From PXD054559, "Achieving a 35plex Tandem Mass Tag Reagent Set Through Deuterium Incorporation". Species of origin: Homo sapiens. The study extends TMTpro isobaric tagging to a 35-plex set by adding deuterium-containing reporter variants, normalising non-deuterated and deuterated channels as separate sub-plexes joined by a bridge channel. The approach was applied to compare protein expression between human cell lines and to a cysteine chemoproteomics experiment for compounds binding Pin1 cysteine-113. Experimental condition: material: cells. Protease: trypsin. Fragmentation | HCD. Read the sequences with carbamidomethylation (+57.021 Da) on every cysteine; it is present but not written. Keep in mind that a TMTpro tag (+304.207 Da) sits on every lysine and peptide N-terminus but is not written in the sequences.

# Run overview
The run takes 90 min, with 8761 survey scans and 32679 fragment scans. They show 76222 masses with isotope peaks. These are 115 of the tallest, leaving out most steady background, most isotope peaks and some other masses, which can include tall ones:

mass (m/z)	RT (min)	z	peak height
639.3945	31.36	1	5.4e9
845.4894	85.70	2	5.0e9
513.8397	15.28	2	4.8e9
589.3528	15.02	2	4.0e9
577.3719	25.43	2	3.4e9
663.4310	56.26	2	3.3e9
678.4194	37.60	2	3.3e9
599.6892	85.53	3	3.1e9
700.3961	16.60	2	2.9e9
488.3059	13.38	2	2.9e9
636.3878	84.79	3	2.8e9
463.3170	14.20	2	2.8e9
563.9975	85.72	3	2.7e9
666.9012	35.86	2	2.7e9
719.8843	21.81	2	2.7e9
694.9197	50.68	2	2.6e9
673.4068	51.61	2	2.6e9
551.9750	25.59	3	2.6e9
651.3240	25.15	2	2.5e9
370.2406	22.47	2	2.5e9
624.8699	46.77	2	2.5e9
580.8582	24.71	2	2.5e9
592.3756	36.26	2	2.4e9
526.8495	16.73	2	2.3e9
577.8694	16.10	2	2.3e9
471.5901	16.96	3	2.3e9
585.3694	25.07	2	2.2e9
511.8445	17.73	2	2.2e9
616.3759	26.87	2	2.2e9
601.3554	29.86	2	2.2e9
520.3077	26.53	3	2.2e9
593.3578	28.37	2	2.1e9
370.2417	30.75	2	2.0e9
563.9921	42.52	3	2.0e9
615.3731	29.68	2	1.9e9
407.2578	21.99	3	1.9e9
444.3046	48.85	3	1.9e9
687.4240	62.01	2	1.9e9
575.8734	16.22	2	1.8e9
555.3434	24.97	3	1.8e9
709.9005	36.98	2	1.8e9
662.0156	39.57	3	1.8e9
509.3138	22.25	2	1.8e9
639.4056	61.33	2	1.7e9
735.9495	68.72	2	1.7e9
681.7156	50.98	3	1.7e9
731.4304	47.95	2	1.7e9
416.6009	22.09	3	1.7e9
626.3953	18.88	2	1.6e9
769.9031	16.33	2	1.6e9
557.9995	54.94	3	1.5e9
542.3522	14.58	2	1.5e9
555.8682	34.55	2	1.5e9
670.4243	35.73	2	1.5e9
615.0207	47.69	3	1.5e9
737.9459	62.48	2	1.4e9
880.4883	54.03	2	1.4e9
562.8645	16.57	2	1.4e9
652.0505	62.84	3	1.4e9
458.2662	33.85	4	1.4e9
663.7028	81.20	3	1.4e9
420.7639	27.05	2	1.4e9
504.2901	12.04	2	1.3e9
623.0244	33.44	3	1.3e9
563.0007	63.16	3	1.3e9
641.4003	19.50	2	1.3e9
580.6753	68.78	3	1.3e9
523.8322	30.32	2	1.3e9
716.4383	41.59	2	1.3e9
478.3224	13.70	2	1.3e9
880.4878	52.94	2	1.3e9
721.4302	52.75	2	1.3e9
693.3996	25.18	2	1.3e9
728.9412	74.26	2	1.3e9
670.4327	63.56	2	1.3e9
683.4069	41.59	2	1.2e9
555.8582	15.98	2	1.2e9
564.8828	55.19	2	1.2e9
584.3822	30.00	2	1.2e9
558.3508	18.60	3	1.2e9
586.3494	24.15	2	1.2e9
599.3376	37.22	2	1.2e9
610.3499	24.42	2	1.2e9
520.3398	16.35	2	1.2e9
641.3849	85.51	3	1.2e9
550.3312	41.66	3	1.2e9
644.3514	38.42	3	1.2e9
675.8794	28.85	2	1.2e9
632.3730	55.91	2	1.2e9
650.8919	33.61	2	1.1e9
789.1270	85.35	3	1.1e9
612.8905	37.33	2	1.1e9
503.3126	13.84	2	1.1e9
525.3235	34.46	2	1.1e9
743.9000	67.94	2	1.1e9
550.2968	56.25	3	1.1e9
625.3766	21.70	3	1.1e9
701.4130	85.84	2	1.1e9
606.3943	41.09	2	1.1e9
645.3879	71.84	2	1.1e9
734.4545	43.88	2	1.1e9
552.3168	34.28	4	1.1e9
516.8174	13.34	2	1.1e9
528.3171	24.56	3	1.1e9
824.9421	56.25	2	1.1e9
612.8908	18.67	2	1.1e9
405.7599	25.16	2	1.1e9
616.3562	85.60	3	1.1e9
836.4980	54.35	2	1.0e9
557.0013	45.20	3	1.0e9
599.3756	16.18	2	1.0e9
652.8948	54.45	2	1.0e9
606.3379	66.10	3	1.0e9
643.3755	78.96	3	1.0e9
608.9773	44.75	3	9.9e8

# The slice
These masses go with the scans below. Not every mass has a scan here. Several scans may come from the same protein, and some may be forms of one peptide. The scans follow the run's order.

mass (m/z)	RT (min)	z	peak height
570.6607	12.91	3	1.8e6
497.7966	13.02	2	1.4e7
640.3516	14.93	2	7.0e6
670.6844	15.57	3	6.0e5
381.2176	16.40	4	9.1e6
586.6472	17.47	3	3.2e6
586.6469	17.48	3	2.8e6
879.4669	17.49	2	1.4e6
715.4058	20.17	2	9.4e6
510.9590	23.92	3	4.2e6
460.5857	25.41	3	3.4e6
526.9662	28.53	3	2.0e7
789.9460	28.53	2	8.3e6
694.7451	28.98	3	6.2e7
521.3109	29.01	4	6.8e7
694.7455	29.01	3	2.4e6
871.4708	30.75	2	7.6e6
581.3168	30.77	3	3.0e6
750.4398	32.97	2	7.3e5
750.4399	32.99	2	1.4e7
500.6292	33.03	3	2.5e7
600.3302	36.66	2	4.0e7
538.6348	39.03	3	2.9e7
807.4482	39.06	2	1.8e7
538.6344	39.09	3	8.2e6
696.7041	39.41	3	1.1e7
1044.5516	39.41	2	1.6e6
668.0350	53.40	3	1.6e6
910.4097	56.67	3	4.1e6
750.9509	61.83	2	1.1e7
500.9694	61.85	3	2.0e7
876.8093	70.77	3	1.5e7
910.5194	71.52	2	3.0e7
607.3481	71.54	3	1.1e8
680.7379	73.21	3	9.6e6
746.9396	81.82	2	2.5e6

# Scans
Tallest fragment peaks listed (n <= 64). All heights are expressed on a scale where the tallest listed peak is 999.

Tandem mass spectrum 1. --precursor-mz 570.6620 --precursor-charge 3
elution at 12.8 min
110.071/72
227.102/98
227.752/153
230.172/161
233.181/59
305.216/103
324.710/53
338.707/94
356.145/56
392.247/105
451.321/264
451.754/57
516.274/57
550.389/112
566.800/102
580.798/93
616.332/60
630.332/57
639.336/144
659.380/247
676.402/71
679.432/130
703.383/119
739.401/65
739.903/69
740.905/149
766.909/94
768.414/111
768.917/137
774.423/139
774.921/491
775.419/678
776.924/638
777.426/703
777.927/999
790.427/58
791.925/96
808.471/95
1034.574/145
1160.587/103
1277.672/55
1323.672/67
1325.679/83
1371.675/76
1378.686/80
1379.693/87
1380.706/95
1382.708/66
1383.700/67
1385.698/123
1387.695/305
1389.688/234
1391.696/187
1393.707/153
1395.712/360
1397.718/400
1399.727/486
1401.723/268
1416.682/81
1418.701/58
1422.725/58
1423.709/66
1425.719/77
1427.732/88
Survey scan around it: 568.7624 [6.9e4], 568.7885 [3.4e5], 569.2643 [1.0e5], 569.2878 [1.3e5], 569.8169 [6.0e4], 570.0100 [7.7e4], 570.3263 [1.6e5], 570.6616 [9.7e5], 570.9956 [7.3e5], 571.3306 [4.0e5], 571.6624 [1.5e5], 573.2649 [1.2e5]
Putative peptide: SQRPEEEVK
Reliability: almost certain, 99%
Protein: TATA element modulatory factor (TMF1, P82094)
Labelled peaks: y1 +K (451.321); y2 +V (550.389); y3 +E (679.432); y4 +E (808.471); y6 +PE (1034.574); b1 +S (392.247); b3 +QR (676.402); b3 2+ (338.707); b5 2+ +PE (451.754); b6 2+ +E (516.274); b7 +E (1160.587); b7 2+ (580.798); b8 2+ +V (630.332); b3-NH3 (659.380); whole tag (305.216)

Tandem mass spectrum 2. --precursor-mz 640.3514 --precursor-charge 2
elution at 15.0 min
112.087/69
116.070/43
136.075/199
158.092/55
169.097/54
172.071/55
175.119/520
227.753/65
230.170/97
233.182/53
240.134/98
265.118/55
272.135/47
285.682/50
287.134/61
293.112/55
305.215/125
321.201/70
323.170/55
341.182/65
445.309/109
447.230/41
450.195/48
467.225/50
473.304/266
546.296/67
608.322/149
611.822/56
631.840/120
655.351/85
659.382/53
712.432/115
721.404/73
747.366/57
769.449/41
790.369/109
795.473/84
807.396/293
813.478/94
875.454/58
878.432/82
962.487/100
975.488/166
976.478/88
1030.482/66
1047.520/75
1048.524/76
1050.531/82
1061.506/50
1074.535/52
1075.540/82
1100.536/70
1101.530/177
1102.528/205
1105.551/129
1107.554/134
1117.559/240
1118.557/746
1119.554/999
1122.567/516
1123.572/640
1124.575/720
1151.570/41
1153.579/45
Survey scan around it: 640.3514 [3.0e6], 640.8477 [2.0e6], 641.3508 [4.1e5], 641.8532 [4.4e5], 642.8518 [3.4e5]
Putative peptide: PAPAATYER
Reliability: almost certain, 99%
Protein: Ribonuclease P protein subunit p14 (RPP14, O95059)
Labelled peaks: y1 +R (175.119); y3 +YE (467.225); y7 (807.396); y8 +A (878.432); b2 +PA (473.304); b5 +PAA (712.432); b6 +T (813.478); y1-NH3 (158.092); y2-NH3 (287.134); y3-NH3 (450.195); y7-NH3 (790.369); b6-H2O (795.473); a2 (445.309); precursor-NH3 2+ (631.840); int(APA) (240.134); int(PAAT) (341.182); Imm-R-NH3 (112.087); Imm-Y (136.075); whole tag (305.215)

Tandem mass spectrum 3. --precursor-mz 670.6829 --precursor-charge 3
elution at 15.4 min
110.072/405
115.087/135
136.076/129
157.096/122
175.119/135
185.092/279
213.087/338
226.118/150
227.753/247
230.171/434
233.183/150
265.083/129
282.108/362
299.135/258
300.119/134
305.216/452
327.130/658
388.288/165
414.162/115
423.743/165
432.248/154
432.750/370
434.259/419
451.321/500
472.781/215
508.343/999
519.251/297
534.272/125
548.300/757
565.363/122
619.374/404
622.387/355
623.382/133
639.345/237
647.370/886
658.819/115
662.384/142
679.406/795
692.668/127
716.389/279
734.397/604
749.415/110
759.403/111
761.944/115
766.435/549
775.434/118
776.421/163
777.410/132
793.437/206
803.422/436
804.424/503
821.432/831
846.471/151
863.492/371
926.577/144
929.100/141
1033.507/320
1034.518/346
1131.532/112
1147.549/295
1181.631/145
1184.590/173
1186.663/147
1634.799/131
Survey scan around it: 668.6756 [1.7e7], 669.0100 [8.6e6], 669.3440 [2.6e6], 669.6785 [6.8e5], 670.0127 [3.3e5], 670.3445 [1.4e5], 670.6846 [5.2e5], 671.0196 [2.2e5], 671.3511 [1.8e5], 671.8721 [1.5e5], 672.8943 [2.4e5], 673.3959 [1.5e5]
Putative peptide: ENVSSPDNPSGNGK
Reliability: almost certain, 99%
Protein: Serine/threonine-protein kinase WNK3 (WNK3, Q9BYP7)
Labelled peaks: y1 +K (451.321); y2 +G (508.343); y3 +N (622.387); y4 +G (679.406); y5 +S (766.435); y6 +P (863.492); y6 2+ (432.248); b1 +E (434.259); b2 +N (548.300); b3 +V (647.370); b4 +S (734.397); b5 +S (821.432); b7 +PD (1033.507); b8 +N (1147.549); y4-NH3 (662.384); y5-NH3 (749.415); y6-NH3 (846.471); b4-H2O (716.389); b5-H2O (803.422); a3 (619.374); a5 (793.437); int(SP-CO) (157.096); int(SP) (185.092); int(PD) (213.087); int(SPD-H2O) (282.108); int(NPS) (299.135); int(SPD) (300.119); int(PDN) (327.130); int(SPDN) (414.162); whole tag (305.216); b7 M+1 (1034.518)

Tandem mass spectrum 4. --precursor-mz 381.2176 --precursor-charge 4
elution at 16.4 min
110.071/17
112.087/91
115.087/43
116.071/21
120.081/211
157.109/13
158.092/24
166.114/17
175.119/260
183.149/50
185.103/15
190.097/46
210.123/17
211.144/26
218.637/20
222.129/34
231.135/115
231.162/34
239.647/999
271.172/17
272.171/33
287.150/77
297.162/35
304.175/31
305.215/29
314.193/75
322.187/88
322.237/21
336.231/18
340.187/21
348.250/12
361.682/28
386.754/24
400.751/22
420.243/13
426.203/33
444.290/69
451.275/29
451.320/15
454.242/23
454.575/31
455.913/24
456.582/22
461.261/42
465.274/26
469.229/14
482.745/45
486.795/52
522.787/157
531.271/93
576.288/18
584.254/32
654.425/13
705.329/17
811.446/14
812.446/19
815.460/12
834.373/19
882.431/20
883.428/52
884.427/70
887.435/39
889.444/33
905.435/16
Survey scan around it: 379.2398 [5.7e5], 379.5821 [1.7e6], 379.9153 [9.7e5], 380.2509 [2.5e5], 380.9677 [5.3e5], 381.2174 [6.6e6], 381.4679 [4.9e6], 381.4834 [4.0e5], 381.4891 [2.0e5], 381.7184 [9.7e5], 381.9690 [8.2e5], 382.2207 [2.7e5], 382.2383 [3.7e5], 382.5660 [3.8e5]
Putative peptide: RPLEEDFRR
Reliability: almost certain, 99%
Protein: RNA-binding protein 12B (RBM12B, Q8IXT5)
Labelled peaks: y1 +R (175.119); y2 2+ +R (166.114); y3 2+ +F (239.647); y4 2+ +D (297.162); y5 2+ +E (361.682); y6 2+ +E (426.203); y7 2+ +L (482.745); y8 2+ +P (531.271); b1 2+ +R (231.162); b3 2+ +PL (336.231); b4 2+ +E (400.751); b5 2+ +E (465.274); b6 2+ +D (522.787); y1-H2O (157.109); y1-NH3 (158.092); y2-NH3 (314.193); y3-NH3 (461.261); y3-NH3 2+ (231.135); y4-NH3 (576.288); y5-NH3 (705.329); y6-NH3 (834.373); b2-NH3 2+ (271.172); b3-NH3 (654.425); int(PL-CO) (183.149); int(PL) (211.144); int(FR) (304.175); int(PLE) (340.187); int(PLEE) (469.229); int(PLEED) (584.254); Imm-R-NH3 (112.087); Imm-F (120.081); whole tag (305.215)

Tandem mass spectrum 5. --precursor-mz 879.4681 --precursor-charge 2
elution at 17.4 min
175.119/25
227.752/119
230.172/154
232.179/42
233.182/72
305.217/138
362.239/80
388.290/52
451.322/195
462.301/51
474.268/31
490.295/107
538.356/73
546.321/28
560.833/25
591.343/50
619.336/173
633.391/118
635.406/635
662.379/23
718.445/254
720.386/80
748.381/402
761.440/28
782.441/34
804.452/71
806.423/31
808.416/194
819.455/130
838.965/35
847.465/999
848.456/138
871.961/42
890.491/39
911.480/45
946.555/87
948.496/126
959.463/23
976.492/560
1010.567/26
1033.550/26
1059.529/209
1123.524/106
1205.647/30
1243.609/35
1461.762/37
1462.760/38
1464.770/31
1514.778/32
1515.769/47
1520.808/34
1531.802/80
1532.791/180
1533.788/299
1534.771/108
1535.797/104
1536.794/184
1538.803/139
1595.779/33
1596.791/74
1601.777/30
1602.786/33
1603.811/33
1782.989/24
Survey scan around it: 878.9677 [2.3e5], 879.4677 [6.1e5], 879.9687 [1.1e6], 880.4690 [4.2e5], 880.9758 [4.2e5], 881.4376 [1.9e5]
Putative peptide: GQEEVEM[+15.9949]PSK
Reliability: almost certain, 99%
Protein: Protein RRP5 homolog (PDCD11, Q14690)
Labelled peaks: y1 +K (451.322); y2 +S (538.356); y3 +P (635.406); y4 +M[+15.9949] (782.441); y5 +E (911.480); y6 +V (1010.567); b1 +G (362.239); b2 +Q (490.295); b3 +E (619.336); b4 +E (748.381); b5 +V (847.465); b6 +E (976.492); b7 +M[+15.9949] (1123.524); y4-CH4SO (718.445); y6-CH4SO (946.555); b6-NH3 (959.463); b7-CH4SO (1059.529); b9-CH4SO (1243.609); a2 (462.301); a3 (591.343); a4 (720.386); a5 (819.455); a6 (948.496); whole tag (305.217)

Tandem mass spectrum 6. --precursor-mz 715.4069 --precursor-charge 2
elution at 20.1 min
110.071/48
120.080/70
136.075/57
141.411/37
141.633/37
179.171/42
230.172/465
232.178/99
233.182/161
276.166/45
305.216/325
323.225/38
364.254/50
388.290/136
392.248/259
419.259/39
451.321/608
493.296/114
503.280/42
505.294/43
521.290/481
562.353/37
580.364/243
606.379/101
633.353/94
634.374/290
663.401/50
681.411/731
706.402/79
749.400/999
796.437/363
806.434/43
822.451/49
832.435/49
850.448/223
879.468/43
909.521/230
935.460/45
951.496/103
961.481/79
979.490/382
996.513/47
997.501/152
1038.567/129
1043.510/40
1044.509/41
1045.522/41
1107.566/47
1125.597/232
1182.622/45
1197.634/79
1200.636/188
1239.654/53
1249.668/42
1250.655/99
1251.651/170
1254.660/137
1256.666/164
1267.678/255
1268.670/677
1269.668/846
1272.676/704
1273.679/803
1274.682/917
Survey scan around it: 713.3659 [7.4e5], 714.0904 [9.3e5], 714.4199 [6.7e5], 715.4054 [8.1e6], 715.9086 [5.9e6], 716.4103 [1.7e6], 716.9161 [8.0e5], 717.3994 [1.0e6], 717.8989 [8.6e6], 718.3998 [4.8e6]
Putative peptide: SELDTEK
Reliability: almost certain, 99%
Protein: Tudor domain-containing protein 7 (TDRD7, Q8NHU6)
Labelled peaks: y1 +K (451.321); y2 +E (580.364); y3 +T (681.411); y4 +D (796.437); y5 +L (909.521); y6 +E (1038.567); b1 +S (392.248); b2 +E (521.290); b3 +L (634.374); b4 +D (749.400); b5 +T (850.448); b6 +E (979.490); y2-H2O (562.353); y3-H2O (663.401); b2-H2O (503.280); b5-H2O (832.435); b6-H2O (961.481); a1 (364.254); a2 (493.296); a3 (606.379); a5 (822.451); a6 (951.496); precursor-H2O 2+ (706.402); whole tag (305.216)

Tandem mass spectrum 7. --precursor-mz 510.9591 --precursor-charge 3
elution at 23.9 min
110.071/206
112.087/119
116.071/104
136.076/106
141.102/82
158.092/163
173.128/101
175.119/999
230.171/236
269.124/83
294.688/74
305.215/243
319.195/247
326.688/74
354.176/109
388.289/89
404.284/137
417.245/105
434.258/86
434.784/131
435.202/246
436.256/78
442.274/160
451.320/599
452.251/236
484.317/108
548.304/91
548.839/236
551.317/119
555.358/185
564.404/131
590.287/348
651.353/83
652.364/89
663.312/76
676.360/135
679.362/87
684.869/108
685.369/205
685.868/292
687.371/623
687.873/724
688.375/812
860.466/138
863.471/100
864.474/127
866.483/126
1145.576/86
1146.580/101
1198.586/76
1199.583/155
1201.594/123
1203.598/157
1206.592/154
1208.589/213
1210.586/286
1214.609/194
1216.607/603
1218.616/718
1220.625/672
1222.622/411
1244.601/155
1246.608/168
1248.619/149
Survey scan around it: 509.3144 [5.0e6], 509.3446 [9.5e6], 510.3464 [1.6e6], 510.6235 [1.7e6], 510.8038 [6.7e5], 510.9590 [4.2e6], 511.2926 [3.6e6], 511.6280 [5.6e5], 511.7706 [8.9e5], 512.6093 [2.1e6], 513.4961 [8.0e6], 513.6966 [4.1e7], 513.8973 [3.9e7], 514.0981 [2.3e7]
Putative peptide: MKVEMER
Reliability: highly likely, 95%
Protein: Hexokinase-2 (HK2, P52789)
Labelled peaks: y1 +R (175.119); y3 +ME (435.202); y5 +VE (663.312); b1 +M (436.256); b2 2+ +K (434.784); b3 2+ +V (484.317); b4 2+ +E (548.839); y1-NH3 (158.092); Imm-R-NH3 (112.087); whole tag (305.215)

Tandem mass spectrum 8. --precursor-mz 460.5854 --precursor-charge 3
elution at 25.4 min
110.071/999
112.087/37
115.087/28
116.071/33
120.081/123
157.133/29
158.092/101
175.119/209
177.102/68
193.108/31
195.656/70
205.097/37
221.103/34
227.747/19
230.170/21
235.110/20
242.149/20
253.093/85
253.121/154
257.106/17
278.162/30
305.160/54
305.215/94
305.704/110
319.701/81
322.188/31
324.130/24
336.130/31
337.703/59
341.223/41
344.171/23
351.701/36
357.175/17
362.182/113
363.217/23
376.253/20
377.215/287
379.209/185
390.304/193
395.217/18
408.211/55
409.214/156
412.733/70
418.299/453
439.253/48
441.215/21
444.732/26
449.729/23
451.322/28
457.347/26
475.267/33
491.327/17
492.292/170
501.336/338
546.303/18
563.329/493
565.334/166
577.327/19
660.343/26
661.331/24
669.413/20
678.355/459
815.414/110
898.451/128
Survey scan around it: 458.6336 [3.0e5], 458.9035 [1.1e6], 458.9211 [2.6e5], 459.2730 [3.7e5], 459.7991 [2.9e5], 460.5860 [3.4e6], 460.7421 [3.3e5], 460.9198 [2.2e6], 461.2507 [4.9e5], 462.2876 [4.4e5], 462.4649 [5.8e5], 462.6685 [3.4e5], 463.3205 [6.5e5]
Putative peptide: IM[+15.9949]HDAIGFR
Reliability: almost certain, 99%
Protein: Bis(monoacylglycero)phosphate synthase CLN5 (CLN5, O75503)
Labelled peaks: y1 +R (175.119); y2 +F (322.188); y3 +G (379.209); y4 +I (492.292); y5 +A (563.329); y6 +D (678.355); y7 +H (815.414); y7 2+ (408.211); b1 +I (418.299); b2 +M[+15.9949] (565.334); b3 2+ +H (351.701); b4 2+ +D (409.214); b5 2+ +A (444.732); y1-NH3 (158.092); y2-NH3 (305.160); y3-NH3 (362.182); y4-NH3 (475.267); y5-NH3 (546.303); y6-H2O (660.343); y6-NH3 (661.331); y8-CH4SO (898.451); b2-CH4SO (501.336); a1 (390.304); precursor-CH4SO 3+ (439.253); int(GF-CO) (177.102); int(GF) (205.097); int(AIG) (242.149); int(HD) (253.093); int(HDA) (324.130); int(DAIG) (357.175); Imm-H (110.071); Imm-R-NH3 (112.087); Imm-F (120.081); whole tag (305.215)

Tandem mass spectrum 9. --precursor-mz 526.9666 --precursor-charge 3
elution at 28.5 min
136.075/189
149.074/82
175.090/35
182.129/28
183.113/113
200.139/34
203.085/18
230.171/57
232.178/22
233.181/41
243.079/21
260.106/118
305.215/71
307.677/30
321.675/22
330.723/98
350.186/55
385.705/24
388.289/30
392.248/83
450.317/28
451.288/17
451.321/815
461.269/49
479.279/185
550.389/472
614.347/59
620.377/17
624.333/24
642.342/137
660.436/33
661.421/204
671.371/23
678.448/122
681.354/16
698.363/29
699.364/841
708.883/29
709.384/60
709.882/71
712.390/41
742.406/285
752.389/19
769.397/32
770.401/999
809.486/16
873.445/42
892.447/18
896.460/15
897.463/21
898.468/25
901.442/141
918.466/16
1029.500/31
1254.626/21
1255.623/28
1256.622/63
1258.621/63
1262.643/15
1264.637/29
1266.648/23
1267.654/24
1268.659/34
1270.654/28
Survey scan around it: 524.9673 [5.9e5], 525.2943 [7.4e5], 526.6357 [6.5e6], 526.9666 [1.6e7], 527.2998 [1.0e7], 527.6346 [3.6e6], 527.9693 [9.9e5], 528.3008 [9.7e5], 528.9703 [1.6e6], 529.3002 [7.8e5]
Putative peptide: SSYGAMQVK
Reliability: almost certain, 99%
Protein: Terminal nucleotidyltransferase 4B (TENT4B, Q8NDF8) (or a close relative)
Labelled peaks: y1 +K (451.321); y2 +V (550.389); y3 +Q (678.448); y4 +M (809.486); b1 +S (392.248); b2 +S (479.279); b3 +Y (642.342); b4 +G (699.364); b5 +A (770.401); b6 +M (901.442); b7 +Q (1029.500); y3-H2O (660.436); y3-NH3 (661.421); b2-H2O (461.269); b3-H2O (624.333); b4-H2O (681.354); b5-H2O (752.389); a2 (451.288); a3 (614.347); a4 (671.371); a5 (742.406); a6 (873.445); int(AM-CO) (175.090); int(AM) (203.085); int(MQ) (260.106); Imm-Y (136.075); whole tag (305.215)

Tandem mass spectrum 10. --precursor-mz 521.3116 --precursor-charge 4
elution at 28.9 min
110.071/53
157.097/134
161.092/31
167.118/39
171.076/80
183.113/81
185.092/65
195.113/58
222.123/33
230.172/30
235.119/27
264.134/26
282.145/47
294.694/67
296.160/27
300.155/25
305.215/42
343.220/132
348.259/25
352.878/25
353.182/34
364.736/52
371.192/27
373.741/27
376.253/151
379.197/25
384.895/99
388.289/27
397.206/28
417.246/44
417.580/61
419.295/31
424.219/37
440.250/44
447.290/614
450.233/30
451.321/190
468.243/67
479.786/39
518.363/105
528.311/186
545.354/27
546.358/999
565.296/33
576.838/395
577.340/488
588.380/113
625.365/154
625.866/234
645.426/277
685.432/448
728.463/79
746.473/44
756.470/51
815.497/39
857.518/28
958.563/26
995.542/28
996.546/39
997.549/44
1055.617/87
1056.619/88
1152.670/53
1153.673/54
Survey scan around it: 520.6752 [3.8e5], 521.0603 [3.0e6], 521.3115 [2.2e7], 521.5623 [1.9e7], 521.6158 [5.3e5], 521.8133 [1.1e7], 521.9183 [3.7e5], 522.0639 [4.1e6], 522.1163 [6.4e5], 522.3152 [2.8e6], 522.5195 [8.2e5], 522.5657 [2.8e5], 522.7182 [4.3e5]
Putative peptide: AAVVTSPPPTTAPHK
Reliability: almost certain, 99%
Protein: Alpha-adducin (ADD1, P35611)
Labelled peaks: y1 +K (451.321); y2 +H (588.380); y2 2+ (294.694); y3 +P (685.432); y3 2+ (343.220); y4 +A (756.470); y5 +T (857.518); y6 +T (958.563); y6 2+ (479.786); y7 +P (1055.617); y7 2+ (528.311); y8 +P (1152.670); y8 2+ (576.838); y8 3+ (384.895); y9 2+ +P (625.365); y9 3+ (417.246); b1 +A (376.253); b2 +A (447.290); b3 +V (546.358); b4 +V (645.426); b5 +T (746.473); b5-H2O (728.463); b6-H2O (815.497); a1 (348.259); a2 (419.295); a3 (518.363); int(SP-CO) (157.097); int(PP-CO) (167.118); int(SP) (185.092); int(PP) (195.113); int(PH) (235.119); int(SPP-H2O) (264.134); int(SPP) (282.145); int(PPT) (296.160); int(PTT) (300.155); int(PTTA) (371.192); int(SPPP) (379.197); int(PPTT) (397.206); int(PPTTA) (468.243); int(PPPTTA) (565.296); Imm-H (110.071); whole tag (305.215); y9 3+ M+1 (417.580); y8 2+ M+1 (577.340); y9 2+ M+1 (625.866); y7 M+1 (1056.619); y8 M+1 (1153.673)

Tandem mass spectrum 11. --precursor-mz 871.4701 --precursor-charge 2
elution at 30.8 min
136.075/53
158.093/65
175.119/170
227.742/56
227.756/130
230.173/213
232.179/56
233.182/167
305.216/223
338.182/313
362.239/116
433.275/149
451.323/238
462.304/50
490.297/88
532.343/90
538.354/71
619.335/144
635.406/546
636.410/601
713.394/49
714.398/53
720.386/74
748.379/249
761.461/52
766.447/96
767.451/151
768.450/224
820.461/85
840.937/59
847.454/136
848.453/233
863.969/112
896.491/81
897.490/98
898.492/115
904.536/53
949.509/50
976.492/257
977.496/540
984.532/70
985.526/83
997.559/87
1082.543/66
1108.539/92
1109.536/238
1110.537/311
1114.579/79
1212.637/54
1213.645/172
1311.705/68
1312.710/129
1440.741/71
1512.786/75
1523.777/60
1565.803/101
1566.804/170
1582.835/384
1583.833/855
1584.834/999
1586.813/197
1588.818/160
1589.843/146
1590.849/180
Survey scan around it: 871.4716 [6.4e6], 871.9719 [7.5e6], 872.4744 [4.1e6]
Against scan 5, the neutral mass is about 16.00 Da lighter. The peaks in common include that scan's b2, b3, b4, b5, b6, y1, y2 and y3. Shifted by that mass: scan 5's y4 to 766.447.
Putative peptide: GQEEVEMPSK
Reliability: almost certain, 99%
Protein: Protein RRP5 homolog (PDCD11, Q14690)
Labelled peaks: y1 +K (451.323); y2 +S (538.354); y3 +P (635.406); y4 +M (766.447); b1 +G (362.239); b2 +Q (490.297); b3 +E (619.335); b4 +E (748.379); b5 +V (847.454); b6 +E (976.492); a2 (462.304); a4 (720.386); whole tag (305.216)

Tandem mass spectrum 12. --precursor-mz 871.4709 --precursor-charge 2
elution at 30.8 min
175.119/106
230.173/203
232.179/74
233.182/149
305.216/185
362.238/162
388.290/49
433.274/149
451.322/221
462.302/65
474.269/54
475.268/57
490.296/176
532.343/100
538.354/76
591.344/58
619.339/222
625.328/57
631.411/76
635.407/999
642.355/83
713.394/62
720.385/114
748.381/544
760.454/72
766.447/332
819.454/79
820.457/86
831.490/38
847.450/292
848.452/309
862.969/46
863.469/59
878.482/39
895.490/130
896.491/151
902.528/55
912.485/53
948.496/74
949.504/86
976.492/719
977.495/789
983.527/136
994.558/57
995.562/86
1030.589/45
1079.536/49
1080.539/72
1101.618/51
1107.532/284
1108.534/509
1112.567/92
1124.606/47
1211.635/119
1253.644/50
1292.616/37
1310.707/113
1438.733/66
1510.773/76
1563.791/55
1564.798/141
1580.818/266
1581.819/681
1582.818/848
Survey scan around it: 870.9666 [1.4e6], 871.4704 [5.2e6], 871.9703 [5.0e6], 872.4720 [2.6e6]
The same precursor as scan 11 and at about the same time. Recurring here: that scan's b3, b4, b5, b6, y1, y2, y3 and y4.
Putative peptide: GQEEVEMPSK
Reliability: almost certain, 99%
Protein: Protein RRP5 homolog (PDCD11, Q14690)
Labelled peaks: y1 +K (451.322); y2 +S (538.354); y3 +P (635.407); y4 +M (766.447); y5 +E (895.490); y6 +V (994.558); b1 +G (362.238); b2 +Q (490.296); b3 +E (619.339); b4 +E (748.381); b5 +V (847.450); b6 +E (976.492); b7 +M (1107.532); a2 (462.302); a3 (591.344); a4 (720.385); a5 (819.454); a6 (948.496); a7 (1079.536); whole tag (305.216); b5 M+1 (848.452); a6 M+1 (949.504); b6 M+1 (977.495)

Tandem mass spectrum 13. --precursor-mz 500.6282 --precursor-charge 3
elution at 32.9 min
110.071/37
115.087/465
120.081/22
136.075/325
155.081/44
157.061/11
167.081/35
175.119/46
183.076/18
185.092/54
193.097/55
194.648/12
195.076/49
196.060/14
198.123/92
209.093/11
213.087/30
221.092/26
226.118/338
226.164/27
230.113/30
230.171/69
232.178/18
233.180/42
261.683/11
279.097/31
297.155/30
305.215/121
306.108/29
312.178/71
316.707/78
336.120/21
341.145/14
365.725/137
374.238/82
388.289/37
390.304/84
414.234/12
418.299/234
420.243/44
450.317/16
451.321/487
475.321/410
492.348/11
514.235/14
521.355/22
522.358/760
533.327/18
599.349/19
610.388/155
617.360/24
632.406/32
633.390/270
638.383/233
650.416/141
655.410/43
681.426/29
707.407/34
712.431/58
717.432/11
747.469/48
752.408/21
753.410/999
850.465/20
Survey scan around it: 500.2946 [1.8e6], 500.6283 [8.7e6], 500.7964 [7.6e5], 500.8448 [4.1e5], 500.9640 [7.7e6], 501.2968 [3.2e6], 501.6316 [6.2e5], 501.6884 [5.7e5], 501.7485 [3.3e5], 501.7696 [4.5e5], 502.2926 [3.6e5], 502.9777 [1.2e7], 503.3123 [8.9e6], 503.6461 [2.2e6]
Putative peptide: LGYDPQAK
Reliability: almost certain, 99%
Protein: WD repeat-containing protein 46 (WDR46, O15213)
Labelled peaks: y1 +K (451.321); y1 2+ (226.164); y2 +A (522.358); y2 2+ (261.683); y3 +Q (650.416); y4 +P (747.469); y4 2+ (374.238); b1 +L (418.299); b2 +G (475.321); b3 +Y (638.383); b4 +D (753.410); b5 +P (850.465); y3-H2O (632.406); y3-NH3 (633.390); y4-NH3 2+ (365.725); a1 (390.304); a3 (610.388); int(DP-CO) (185.092); int(GY-CO) (193.097); int(PQ-CO) (198.123); int(DP) (213.087); int(GY) (221.092); int(PQ) (226.118); int(YD) (279.097); int(PQA) (297.155); int(GYD) (336.120); int(DPQ) (341.145); Imm-Y (136.075); whole tag (305.215)

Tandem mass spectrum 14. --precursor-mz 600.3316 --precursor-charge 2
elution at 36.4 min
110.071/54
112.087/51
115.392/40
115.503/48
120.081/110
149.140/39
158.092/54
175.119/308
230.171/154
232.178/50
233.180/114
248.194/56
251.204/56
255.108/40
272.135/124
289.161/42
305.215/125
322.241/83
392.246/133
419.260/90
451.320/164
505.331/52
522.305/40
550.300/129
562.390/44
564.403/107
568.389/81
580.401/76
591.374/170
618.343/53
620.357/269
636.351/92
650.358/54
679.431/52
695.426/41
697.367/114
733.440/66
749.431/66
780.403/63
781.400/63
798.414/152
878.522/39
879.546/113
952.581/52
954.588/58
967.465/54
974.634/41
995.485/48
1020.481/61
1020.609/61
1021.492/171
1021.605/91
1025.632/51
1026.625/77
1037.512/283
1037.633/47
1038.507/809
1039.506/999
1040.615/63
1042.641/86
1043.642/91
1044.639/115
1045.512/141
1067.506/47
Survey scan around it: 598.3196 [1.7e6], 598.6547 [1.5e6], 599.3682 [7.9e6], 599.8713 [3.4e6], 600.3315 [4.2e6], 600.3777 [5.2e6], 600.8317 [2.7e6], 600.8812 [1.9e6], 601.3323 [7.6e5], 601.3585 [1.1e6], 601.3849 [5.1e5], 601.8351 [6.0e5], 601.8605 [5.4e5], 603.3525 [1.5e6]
Putative peptide: NMFTINR
Reliability: almost certain, 99%
Protein: Cadherin-1 (CDH1, P12830)
Labelled peaks: y1 +R (175.119); y2 +N (289.161); y5 +FTI (650.358); y6 +M (781.400); b1 +N (419.260); b2 +M (550.300); b3 +F (697.367); b4 +T (798.414); y1-NH3 (158.092); y2-NH3 (272.135); b4-H2O (780.403); a2 (522.305); Imm-R-NH3 (112.087); Imm-F (120.081); whole tag (305.215)

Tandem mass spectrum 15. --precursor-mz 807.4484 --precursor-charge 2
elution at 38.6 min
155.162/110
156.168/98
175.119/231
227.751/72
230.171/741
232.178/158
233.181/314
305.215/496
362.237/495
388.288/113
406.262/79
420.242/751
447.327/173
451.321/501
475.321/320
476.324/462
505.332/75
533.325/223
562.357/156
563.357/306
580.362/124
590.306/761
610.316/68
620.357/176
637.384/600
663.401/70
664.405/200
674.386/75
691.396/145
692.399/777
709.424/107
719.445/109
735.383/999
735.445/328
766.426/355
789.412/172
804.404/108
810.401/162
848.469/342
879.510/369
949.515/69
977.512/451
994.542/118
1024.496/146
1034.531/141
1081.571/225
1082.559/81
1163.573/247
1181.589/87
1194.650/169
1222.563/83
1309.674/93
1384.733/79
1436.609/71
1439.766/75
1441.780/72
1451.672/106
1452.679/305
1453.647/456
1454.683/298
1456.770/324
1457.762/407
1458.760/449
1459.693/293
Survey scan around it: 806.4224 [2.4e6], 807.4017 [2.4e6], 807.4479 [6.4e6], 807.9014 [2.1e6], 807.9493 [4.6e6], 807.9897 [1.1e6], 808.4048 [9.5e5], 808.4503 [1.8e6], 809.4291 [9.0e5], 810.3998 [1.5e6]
Putative peptide: DISDIEGEK
Reliability: almost certain, 99%
Protein: Hexokinase-2 (HK2, P52789)
Labelled peaks: y1 +K (451.321); y2 +E (580.362); y3 +G (637.384); y4 +E (766.426); y5 +I (879.510); y6 +D (994.542); y7 +S (1081.571); y8 +I (1194.650); b1 +D (420.242); b2 +I (533.325); b3 +S (620.357); b4 +D (735.383); b5 +I (848.469); b6 +E (977.512); b7 +G (1034.531); b8 +E (1163.573); y2-H2O (562.357); a2 (505.332); a6 (949.515); whole tag (305.215)

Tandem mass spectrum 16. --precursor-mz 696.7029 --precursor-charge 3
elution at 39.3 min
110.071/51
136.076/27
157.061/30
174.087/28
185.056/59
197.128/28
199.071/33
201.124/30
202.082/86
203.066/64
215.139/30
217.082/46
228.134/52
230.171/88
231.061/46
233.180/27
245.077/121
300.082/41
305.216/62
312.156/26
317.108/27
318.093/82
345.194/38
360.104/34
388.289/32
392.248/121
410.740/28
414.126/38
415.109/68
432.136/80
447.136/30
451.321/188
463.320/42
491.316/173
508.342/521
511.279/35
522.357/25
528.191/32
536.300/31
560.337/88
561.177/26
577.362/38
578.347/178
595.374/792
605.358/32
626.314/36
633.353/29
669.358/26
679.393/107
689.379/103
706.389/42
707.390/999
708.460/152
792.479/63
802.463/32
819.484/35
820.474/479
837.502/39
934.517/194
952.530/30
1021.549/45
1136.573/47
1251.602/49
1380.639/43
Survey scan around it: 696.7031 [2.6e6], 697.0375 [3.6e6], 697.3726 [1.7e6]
Putative peptide: SVSEINSDDELSGK
Reliability: almost certain, 99%
Protein: TATA element modulatory factor (TMF1, P82094)
Labelled peaks: y1 +K (451.321); y2 +G (508.342); y3 +S (595.374); y4 +L (708.460); y5 +E (837.502); y6 +D (952.530); b1 +S (392.248); b2 +V (491.316); b3 +S (578.347); b4 +E (707.390); b5 +I (820.474); b6 +N (934.517); b7 +S (1021.549); b8 +D (1136.573); b9 +D (1251.602); b10 +E (1380.639); y3-H2O (577.362); y5-H2O (819.484); y5-NH3 2+ (410.740); b3-H2O (560.337); b4-H2O (689.379); b5-H2O (802.463); a2 (463.320); a4 (679.393); a5 (792.479); int(NS-CO) (174.087); int(SD-H2O) (185.056); int(SE-H2O) (199.071); int(LS) (201.124); int(NS) (202.082); int(SD) (203.066); int(SE) (217.082); int(IN) (228.134); int(DD) (231.061); int(DE) (245.077); int(SDD-H2O) (300.082); int(NSD) (317.108); int(SDD) (318.093); int(DDE) (360.104); int(NSDD) (432.136); int(SDDE) (447.136); whole tag (305.216)

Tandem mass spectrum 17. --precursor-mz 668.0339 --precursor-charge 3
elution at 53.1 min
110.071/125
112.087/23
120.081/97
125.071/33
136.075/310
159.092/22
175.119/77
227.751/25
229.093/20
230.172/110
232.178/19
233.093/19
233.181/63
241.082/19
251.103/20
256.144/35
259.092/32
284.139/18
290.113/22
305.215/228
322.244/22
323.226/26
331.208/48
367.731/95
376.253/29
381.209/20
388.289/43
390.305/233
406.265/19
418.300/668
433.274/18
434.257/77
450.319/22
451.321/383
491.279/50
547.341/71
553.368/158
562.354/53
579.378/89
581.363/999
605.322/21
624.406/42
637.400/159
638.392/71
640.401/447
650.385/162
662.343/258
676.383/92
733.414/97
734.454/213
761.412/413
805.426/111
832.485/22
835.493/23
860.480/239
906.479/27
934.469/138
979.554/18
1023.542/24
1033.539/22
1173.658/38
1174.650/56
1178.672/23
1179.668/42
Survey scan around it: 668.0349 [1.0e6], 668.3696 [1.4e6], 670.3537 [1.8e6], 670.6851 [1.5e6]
Putative peptide: ADGGGVVYSGTPWK
Reliability: almost certain, 99%
Protein: Terminal nucleotidyltransferase 4B (TENT4B, Q8NDF8)
Labelled peaks: y1 +K (451.321); y2 +W (637.400); y3 +P (734.454); y3 2+ (367.731); y4 +T (835.493); y6 +SG (979.554); b1 +A (376.253); b2 +D (491.279); b4 +GG (605.322); b5 +G (662.343); b6 +V (761.412); b7 +V (860.480); b8 +Y (1023.542); a6 (733.414); a7 (832.485); Imm-Y (136.075); Imm-W (159.092); whole tag (305.215)

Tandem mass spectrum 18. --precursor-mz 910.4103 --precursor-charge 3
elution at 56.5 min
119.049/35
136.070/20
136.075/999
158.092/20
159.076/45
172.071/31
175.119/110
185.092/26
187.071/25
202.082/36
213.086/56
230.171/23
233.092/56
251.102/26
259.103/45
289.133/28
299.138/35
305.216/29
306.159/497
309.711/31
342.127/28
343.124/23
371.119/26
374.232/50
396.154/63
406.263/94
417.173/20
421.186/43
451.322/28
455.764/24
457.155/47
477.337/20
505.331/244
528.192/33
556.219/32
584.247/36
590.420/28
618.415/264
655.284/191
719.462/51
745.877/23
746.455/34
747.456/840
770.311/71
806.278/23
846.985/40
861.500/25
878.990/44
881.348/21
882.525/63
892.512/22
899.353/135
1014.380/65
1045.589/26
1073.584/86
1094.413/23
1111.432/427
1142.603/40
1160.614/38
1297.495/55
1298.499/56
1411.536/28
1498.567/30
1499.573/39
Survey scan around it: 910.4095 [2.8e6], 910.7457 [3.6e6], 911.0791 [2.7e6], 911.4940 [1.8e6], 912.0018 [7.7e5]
Putative peptide: TVIEYYSASNGEPDEDAYDMR
Reliability: almost certain, 99%
Protein: N-alpha-acetyltransferase 20 (NAA20, P61599)
Labelled peaks: y1 +R (175.119); y2 +M (306.159); y3 +D (421.186); y4 +Y (584.247); y5 +A (655.284); y6 +D (770.311); y7 +E (899.353); y8 +D (1014.380); y9 +P (1111.432); y9 2+ (556.219); y11 +GE (1297.495); y12 +N (1411.536); y13 +S (1498.567); b1 +T (406.263); b2 +V (505.331); b3 +I (618.415); b4 +E (747.456); b6 +YY (1073.584); b7 +S (1160.614); y1-NH3 (158.092); y2-NH3 (289.133); y7-H2O (881.348); y9-NH3 (1094.413); b5-H2O (892.512); b7-H2O (1142.603); a2 (477.337); a3 (590.420); a4 (719.462); a6 (1045.589); int(SA) (159.076); int(NG) (172.071); int(PD-CO) (185.092); int(GE) (187.071); int(SN) (202.082); int(PD) (213.086); int(YS-H2O) (233.092); int(YS) (251.102); int(SNG) (259.103); int(EPD) (342.127); int(PDED) (457.155); int(PDEDA) (528.192); Imm-Y (136.075); whole tag (305.216); y11 M+1 (1298.499); y13 M+1 (1499.573)

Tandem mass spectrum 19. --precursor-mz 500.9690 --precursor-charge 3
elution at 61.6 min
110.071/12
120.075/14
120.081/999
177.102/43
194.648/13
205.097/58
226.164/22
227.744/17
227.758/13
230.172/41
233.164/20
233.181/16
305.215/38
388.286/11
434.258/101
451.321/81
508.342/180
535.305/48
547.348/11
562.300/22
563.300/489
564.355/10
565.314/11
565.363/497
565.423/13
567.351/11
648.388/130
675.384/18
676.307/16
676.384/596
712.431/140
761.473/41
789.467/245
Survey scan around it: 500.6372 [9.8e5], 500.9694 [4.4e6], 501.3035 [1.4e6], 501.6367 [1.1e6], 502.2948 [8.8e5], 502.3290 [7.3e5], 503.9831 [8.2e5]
Putative peptide: EELLFGGK
Reliability: almost certain, 99%
Protein: Hexokinase-2 (HK2, P52789)
Labelled peaks: y1 +K (451.321); y1 2+ (226.164); y2 +G (508.342); y3 +G (565.363); y4 +F (712.431); b1 +E (434.258); b2 +E (563.300); b3 +L (676.384); b4 +L (789.467); a2 (535.305); a3 (648.388); a4 (761.473); int(FG-CO) (177.102); int(FG) (205.097); Imm-F (120.081); whole tag (305.215)

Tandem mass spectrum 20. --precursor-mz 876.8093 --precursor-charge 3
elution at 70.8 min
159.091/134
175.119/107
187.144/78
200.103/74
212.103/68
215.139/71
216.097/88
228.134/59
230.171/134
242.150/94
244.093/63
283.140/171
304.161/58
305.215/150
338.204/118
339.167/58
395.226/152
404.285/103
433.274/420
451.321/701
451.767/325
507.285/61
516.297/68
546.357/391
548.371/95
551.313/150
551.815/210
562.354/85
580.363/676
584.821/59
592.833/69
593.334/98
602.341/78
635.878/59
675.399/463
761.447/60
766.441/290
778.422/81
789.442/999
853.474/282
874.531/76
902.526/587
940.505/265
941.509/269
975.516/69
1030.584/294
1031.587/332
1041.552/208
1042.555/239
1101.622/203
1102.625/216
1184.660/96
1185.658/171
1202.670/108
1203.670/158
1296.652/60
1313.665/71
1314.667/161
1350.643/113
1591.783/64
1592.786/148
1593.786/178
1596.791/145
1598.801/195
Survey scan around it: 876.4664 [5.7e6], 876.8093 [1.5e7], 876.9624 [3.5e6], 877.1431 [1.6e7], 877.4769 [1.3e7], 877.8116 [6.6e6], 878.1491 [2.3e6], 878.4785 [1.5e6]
Putative peptide: QIENLQATLGSQTSSWEK
Reliability: almost certain, 99%
Protein: TATA element modulatory factor (TMF1, P82094)
Labelled peaks: y1 +K (451.321); y2 +E (580.363); y3 +W (766.441); y4 +S (853.474); y5 +S (940.505); y6 +T (1041.552); y9 +GSQ (1313.665); b1 +Q (433.274); b2 +I (546.357); b3 +E (675.399); b4 +N (789.442); b5 +L (902.526); b6 +Q (1030.584); b7 +A (1101.622); b8 +T (1202.670); y2-H2O (562.354); b8-H2O (1184.660); a4 (761.447); a5 (874.531); int(TL-CO) (187.144); int(QA) (200.103); int(TL) (215.139); int(SQ) (216.097); int(NL) (228.134); int(LQ) (242.150); int(EN) (244.093); Imm-W (159.091); whole tag (305.215); y5 M+1 (941.509); b6 M+1 (1031.587); y6 M+1 (1042.555); b7 M+1 (1102.625); b8 M+1 (1203.670)

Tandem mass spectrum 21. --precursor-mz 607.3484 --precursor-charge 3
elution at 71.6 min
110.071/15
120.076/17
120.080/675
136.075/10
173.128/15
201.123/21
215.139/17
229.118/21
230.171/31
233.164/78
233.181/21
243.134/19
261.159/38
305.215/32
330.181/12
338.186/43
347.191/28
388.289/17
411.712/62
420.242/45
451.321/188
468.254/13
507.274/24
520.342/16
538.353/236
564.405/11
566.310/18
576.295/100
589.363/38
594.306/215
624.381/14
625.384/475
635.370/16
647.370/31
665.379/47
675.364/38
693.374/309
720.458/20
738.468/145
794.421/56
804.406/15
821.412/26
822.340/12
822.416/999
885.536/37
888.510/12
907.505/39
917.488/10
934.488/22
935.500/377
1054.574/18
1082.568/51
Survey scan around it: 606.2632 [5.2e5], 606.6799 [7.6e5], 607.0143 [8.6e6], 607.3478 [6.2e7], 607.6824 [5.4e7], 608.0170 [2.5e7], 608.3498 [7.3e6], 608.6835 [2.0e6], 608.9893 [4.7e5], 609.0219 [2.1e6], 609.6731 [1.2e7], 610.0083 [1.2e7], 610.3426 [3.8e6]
Putative peptide: DSSVELFLSSK
Reliability: almost certain, 99%
Protein: RNA-binding protein 12B (RBM12B, Q8IXT5)
Labelled peaks: y1 +K (451.321); y2 +S (538.353); y3 +S (625.384); y4 +L (738.468); y5 +F (885.536); b1 +D (420.242); b2 +S (507.274); b3 +S (594.306); b4 +V (693.374); b5 +E (822.416); b6 +L (935.500); b7 +F (1082.568); y2-H2O (520.342); y4-H2O (720.458); b3-H2O (576.295); b4-H2O (675.364); b5-H2O (804.406); b6-H2O (917.488); a3 (566.310); a4 (665.379); a5 (794.421); a6 (907.505); a7 (1054.574); int(LS-CO) (173.128); int(LS) (201.123); int(EL-CO) (215.139); int(VE) (229.118); int(LF-CO) (233.164); int(EL) (243.134); int(LF) (261.159); Imm-F (120.080); whole tag (305.215)

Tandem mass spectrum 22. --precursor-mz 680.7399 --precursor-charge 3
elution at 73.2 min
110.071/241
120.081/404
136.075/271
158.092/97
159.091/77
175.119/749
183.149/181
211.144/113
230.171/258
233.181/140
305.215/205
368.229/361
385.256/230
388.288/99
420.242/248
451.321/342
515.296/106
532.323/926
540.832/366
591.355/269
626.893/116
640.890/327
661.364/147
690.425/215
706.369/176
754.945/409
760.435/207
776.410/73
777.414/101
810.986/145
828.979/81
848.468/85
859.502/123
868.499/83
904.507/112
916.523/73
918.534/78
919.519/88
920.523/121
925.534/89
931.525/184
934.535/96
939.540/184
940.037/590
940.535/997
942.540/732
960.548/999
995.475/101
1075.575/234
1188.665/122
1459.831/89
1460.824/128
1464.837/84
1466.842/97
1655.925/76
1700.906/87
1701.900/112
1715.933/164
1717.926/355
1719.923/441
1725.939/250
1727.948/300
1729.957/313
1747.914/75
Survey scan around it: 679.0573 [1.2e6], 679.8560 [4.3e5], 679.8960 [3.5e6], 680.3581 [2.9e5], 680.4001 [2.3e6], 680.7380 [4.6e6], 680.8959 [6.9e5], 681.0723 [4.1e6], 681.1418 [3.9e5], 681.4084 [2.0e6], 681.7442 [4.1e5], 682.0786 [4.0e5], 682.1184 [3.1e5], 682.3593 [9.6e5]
Putative peptide: DKLDTVVEFPIR
Reliability: almost certain, 99%
Protein: Ubiquitin carboxyl-terminal hydrolase 4 (USP4, Q13107)
Labelled peaks: y1 +R (175.119); y3 +PI (385.256); y4 +F (532.323); y5 +E (661.364); y6 +V (760.435); y7 +V (859.502); y8 +T (960.548); y9 +D (1075.575); y10 +L (1188.665); y11 2+ +K (810.986); b1 +D (420.242); b4 2+ +KLD (540.832); b5 2+ +T (591.355); b6 2+ +V (640.890); b7 2+ +V (690.425); b8 2+ +E (754.945); y1-NH3 (158.092); y3-NH3 (368.229); y4-NH3 (515.296); y8-H2O (942.540); b10-NH3 2+ (868.499); int(PI-CO) (183.149); int(PI) (211.144); Imm-F (120.081); whole tag (305.215)

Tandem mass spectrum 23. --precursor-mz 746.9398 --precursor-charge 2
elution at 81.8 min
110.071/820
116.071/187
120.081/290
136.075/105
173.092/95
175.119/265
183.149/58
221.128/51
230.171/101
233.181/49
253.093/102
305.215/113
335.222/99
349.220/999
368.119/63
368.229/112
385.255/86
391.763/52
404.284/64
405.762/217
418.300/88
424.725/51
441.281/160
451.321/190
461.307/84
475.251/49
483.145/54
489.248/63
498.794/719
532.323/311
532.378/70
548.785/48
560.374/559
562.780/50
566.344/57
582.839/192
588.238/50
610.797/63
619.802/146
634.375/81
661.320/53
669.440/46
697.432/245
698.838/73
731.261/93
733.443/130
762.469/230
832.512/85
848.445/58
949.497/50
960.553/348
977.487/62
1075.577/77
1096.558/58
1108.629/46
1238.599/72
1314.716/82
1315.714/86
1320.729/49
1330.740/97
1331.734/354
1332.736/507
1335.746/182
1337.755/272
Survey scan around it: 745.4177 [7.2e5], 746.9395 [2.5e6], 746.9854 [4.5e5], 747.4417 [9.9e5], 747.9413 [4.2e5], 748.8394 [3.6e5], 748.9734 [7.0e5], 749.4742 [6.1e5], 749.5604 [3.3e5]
Against scan 22, the neutral mass is about 547.33 Da lighter. The peaks in common include scan 22's y1, y3, y4, y8 and y9.
Putative peptide: LDTVVEFPIR
Reliability: almost certain, 99%
Protein: Ubiquitin carboxyl-terminal hydrolase 4 (USP4, Q13107)
Labelled peaks: y1 +R (175.119); y3 +PI (385.255); y4 +F (532.323); y8 (960.553); y9 +D (1075.577); b1 +L (418.300); b3 +DT (634.375); b4 +V (733.443); b5 +V (832.512); b7 +EF (1108.629); y3-NH3 (368.229); Imm-F (120.081); whole tag (305.215)

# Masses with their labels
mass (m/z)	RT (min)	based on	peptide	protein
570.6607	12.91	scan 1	SQRPEEEVK	TMF1
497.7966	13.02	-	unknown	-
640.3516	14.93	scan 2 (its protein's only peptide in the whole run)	PAPAATYER	RPP14 (rests on one peptide)
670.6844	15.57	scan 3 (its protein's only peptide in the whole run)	ENVSSPDNPSGNGK	WNK3 (rests on one peptide)
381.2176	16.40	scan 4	RPLEEDFRR	RBM12B
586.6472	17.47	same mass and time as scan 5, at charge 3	GQEEVEM[+15.9949]PSK	PDCD11
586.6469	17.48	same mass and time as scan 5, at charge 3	GQEEVEM[+15.9949]PSK	PDCD11
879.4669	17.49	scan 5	GQEEVEM[+15.9949]PSK	PDCD11
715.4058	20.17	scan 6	SELDTEK	TDRD7
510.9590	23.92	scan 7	MKVEMER	HK2
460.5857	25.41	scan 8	IM[+15.9949]HDAIGFR	CLN5
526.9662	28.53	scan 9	SSYGAMQVK	TENT4B (or a close relative)
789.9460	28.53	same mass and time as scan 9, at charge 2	SSYGAMQVK	TENT4B (or a close relative)
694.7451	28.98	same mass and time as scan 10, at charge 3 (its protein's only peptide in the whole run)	AAVVTSPPPTTAPHK	ADD1 (rests on one peptide)
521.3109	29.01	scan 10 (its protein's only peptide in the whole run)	AAVVTSPPPTTAPHK	ADD1 (rests on one peptide)
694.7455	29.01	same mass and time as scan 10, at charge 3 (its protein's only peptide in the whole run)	AAVVTSPPPTTAPHK	ADD1 (rests on one peptide)
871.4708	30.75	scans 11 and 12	GQEEVEMPSK	PDCD11
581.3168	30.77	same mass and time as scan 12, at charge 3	GQEEVEMPSK	PDCD11
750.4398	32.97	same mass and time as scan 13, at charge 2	LGYDPQAK	WDR46
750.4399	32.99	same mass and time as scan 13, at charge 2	LGYDPQAK	WDR46
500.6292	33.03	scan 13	LGYDPQAK	WDR46
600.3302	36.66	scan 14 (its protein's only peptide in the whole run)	NMFTINR	CDH1 (rests on one peptide)
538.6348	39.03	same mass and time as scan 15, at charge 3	DISDIEGEK	HK2
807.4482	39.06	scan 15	DISDIEGEK	HK2
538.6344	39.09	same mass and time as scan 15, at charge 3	DISDIEGEK	HK2
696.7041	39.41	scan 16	SVSEINSDDELSGK	TMF1
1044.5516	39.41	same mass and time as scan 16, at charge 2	SVSEINSDDELSGK	TMF1
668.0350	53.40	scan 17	ADGGGVVYSGTPWK	TENT4B
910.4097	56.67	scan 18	TVIEYYSASNGEPDEDAYDMR	NAA20
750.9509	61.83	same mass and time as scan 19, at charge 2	EELLFGGK	HK2
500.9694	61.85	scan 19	EELLFGGK	HK2
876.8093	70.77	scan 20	QIENLQATLGSQTSSWEK	TMF1
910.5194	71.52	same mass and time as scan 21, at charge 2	DSSVELFLSSK	RBM12B
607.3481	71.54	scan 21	DSSVELFLSSK	RBM12B
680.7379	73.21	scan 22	DKLDTVVEFPIR	USP4
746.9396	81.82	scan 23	LDTVVEFPIR	USP4

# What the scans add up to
- Scans 1, 16 and 20: 3 peptides of TATA element modulatory factor (TMF1, P82094). These scans cover residues 122-130, 338-351 and 774-791 of its 1093 residues.
- Scans 4 and 21: 2 peptides of RNA-binding protein 12B (RBM12B, Q8IXT5). These scans cover residues 66-76 and 629-637 of its 1001 residues.
- Scans 7, 15 and 19: 3 peptides of Hexokinase-2 (HK2, P52789). These scans cover residues 316-323, 338-346 and 491-497 of its 917 residues.
- Scans 9 and 17: 2 peptides of Terminal nucleotidyltransferase 4B (TENT4B, Q8NDF8). These scans cover residues 96-109 and 373-381 of its 572 residues. 1 of the peptides could also come from a close relative.
- Scans 22 and 23: 2 peptides of Ubiquitin carboxyl-terminal hydrolase 4 (USP4, Q13107). These scans cover residues 836-847 of its 963 residues.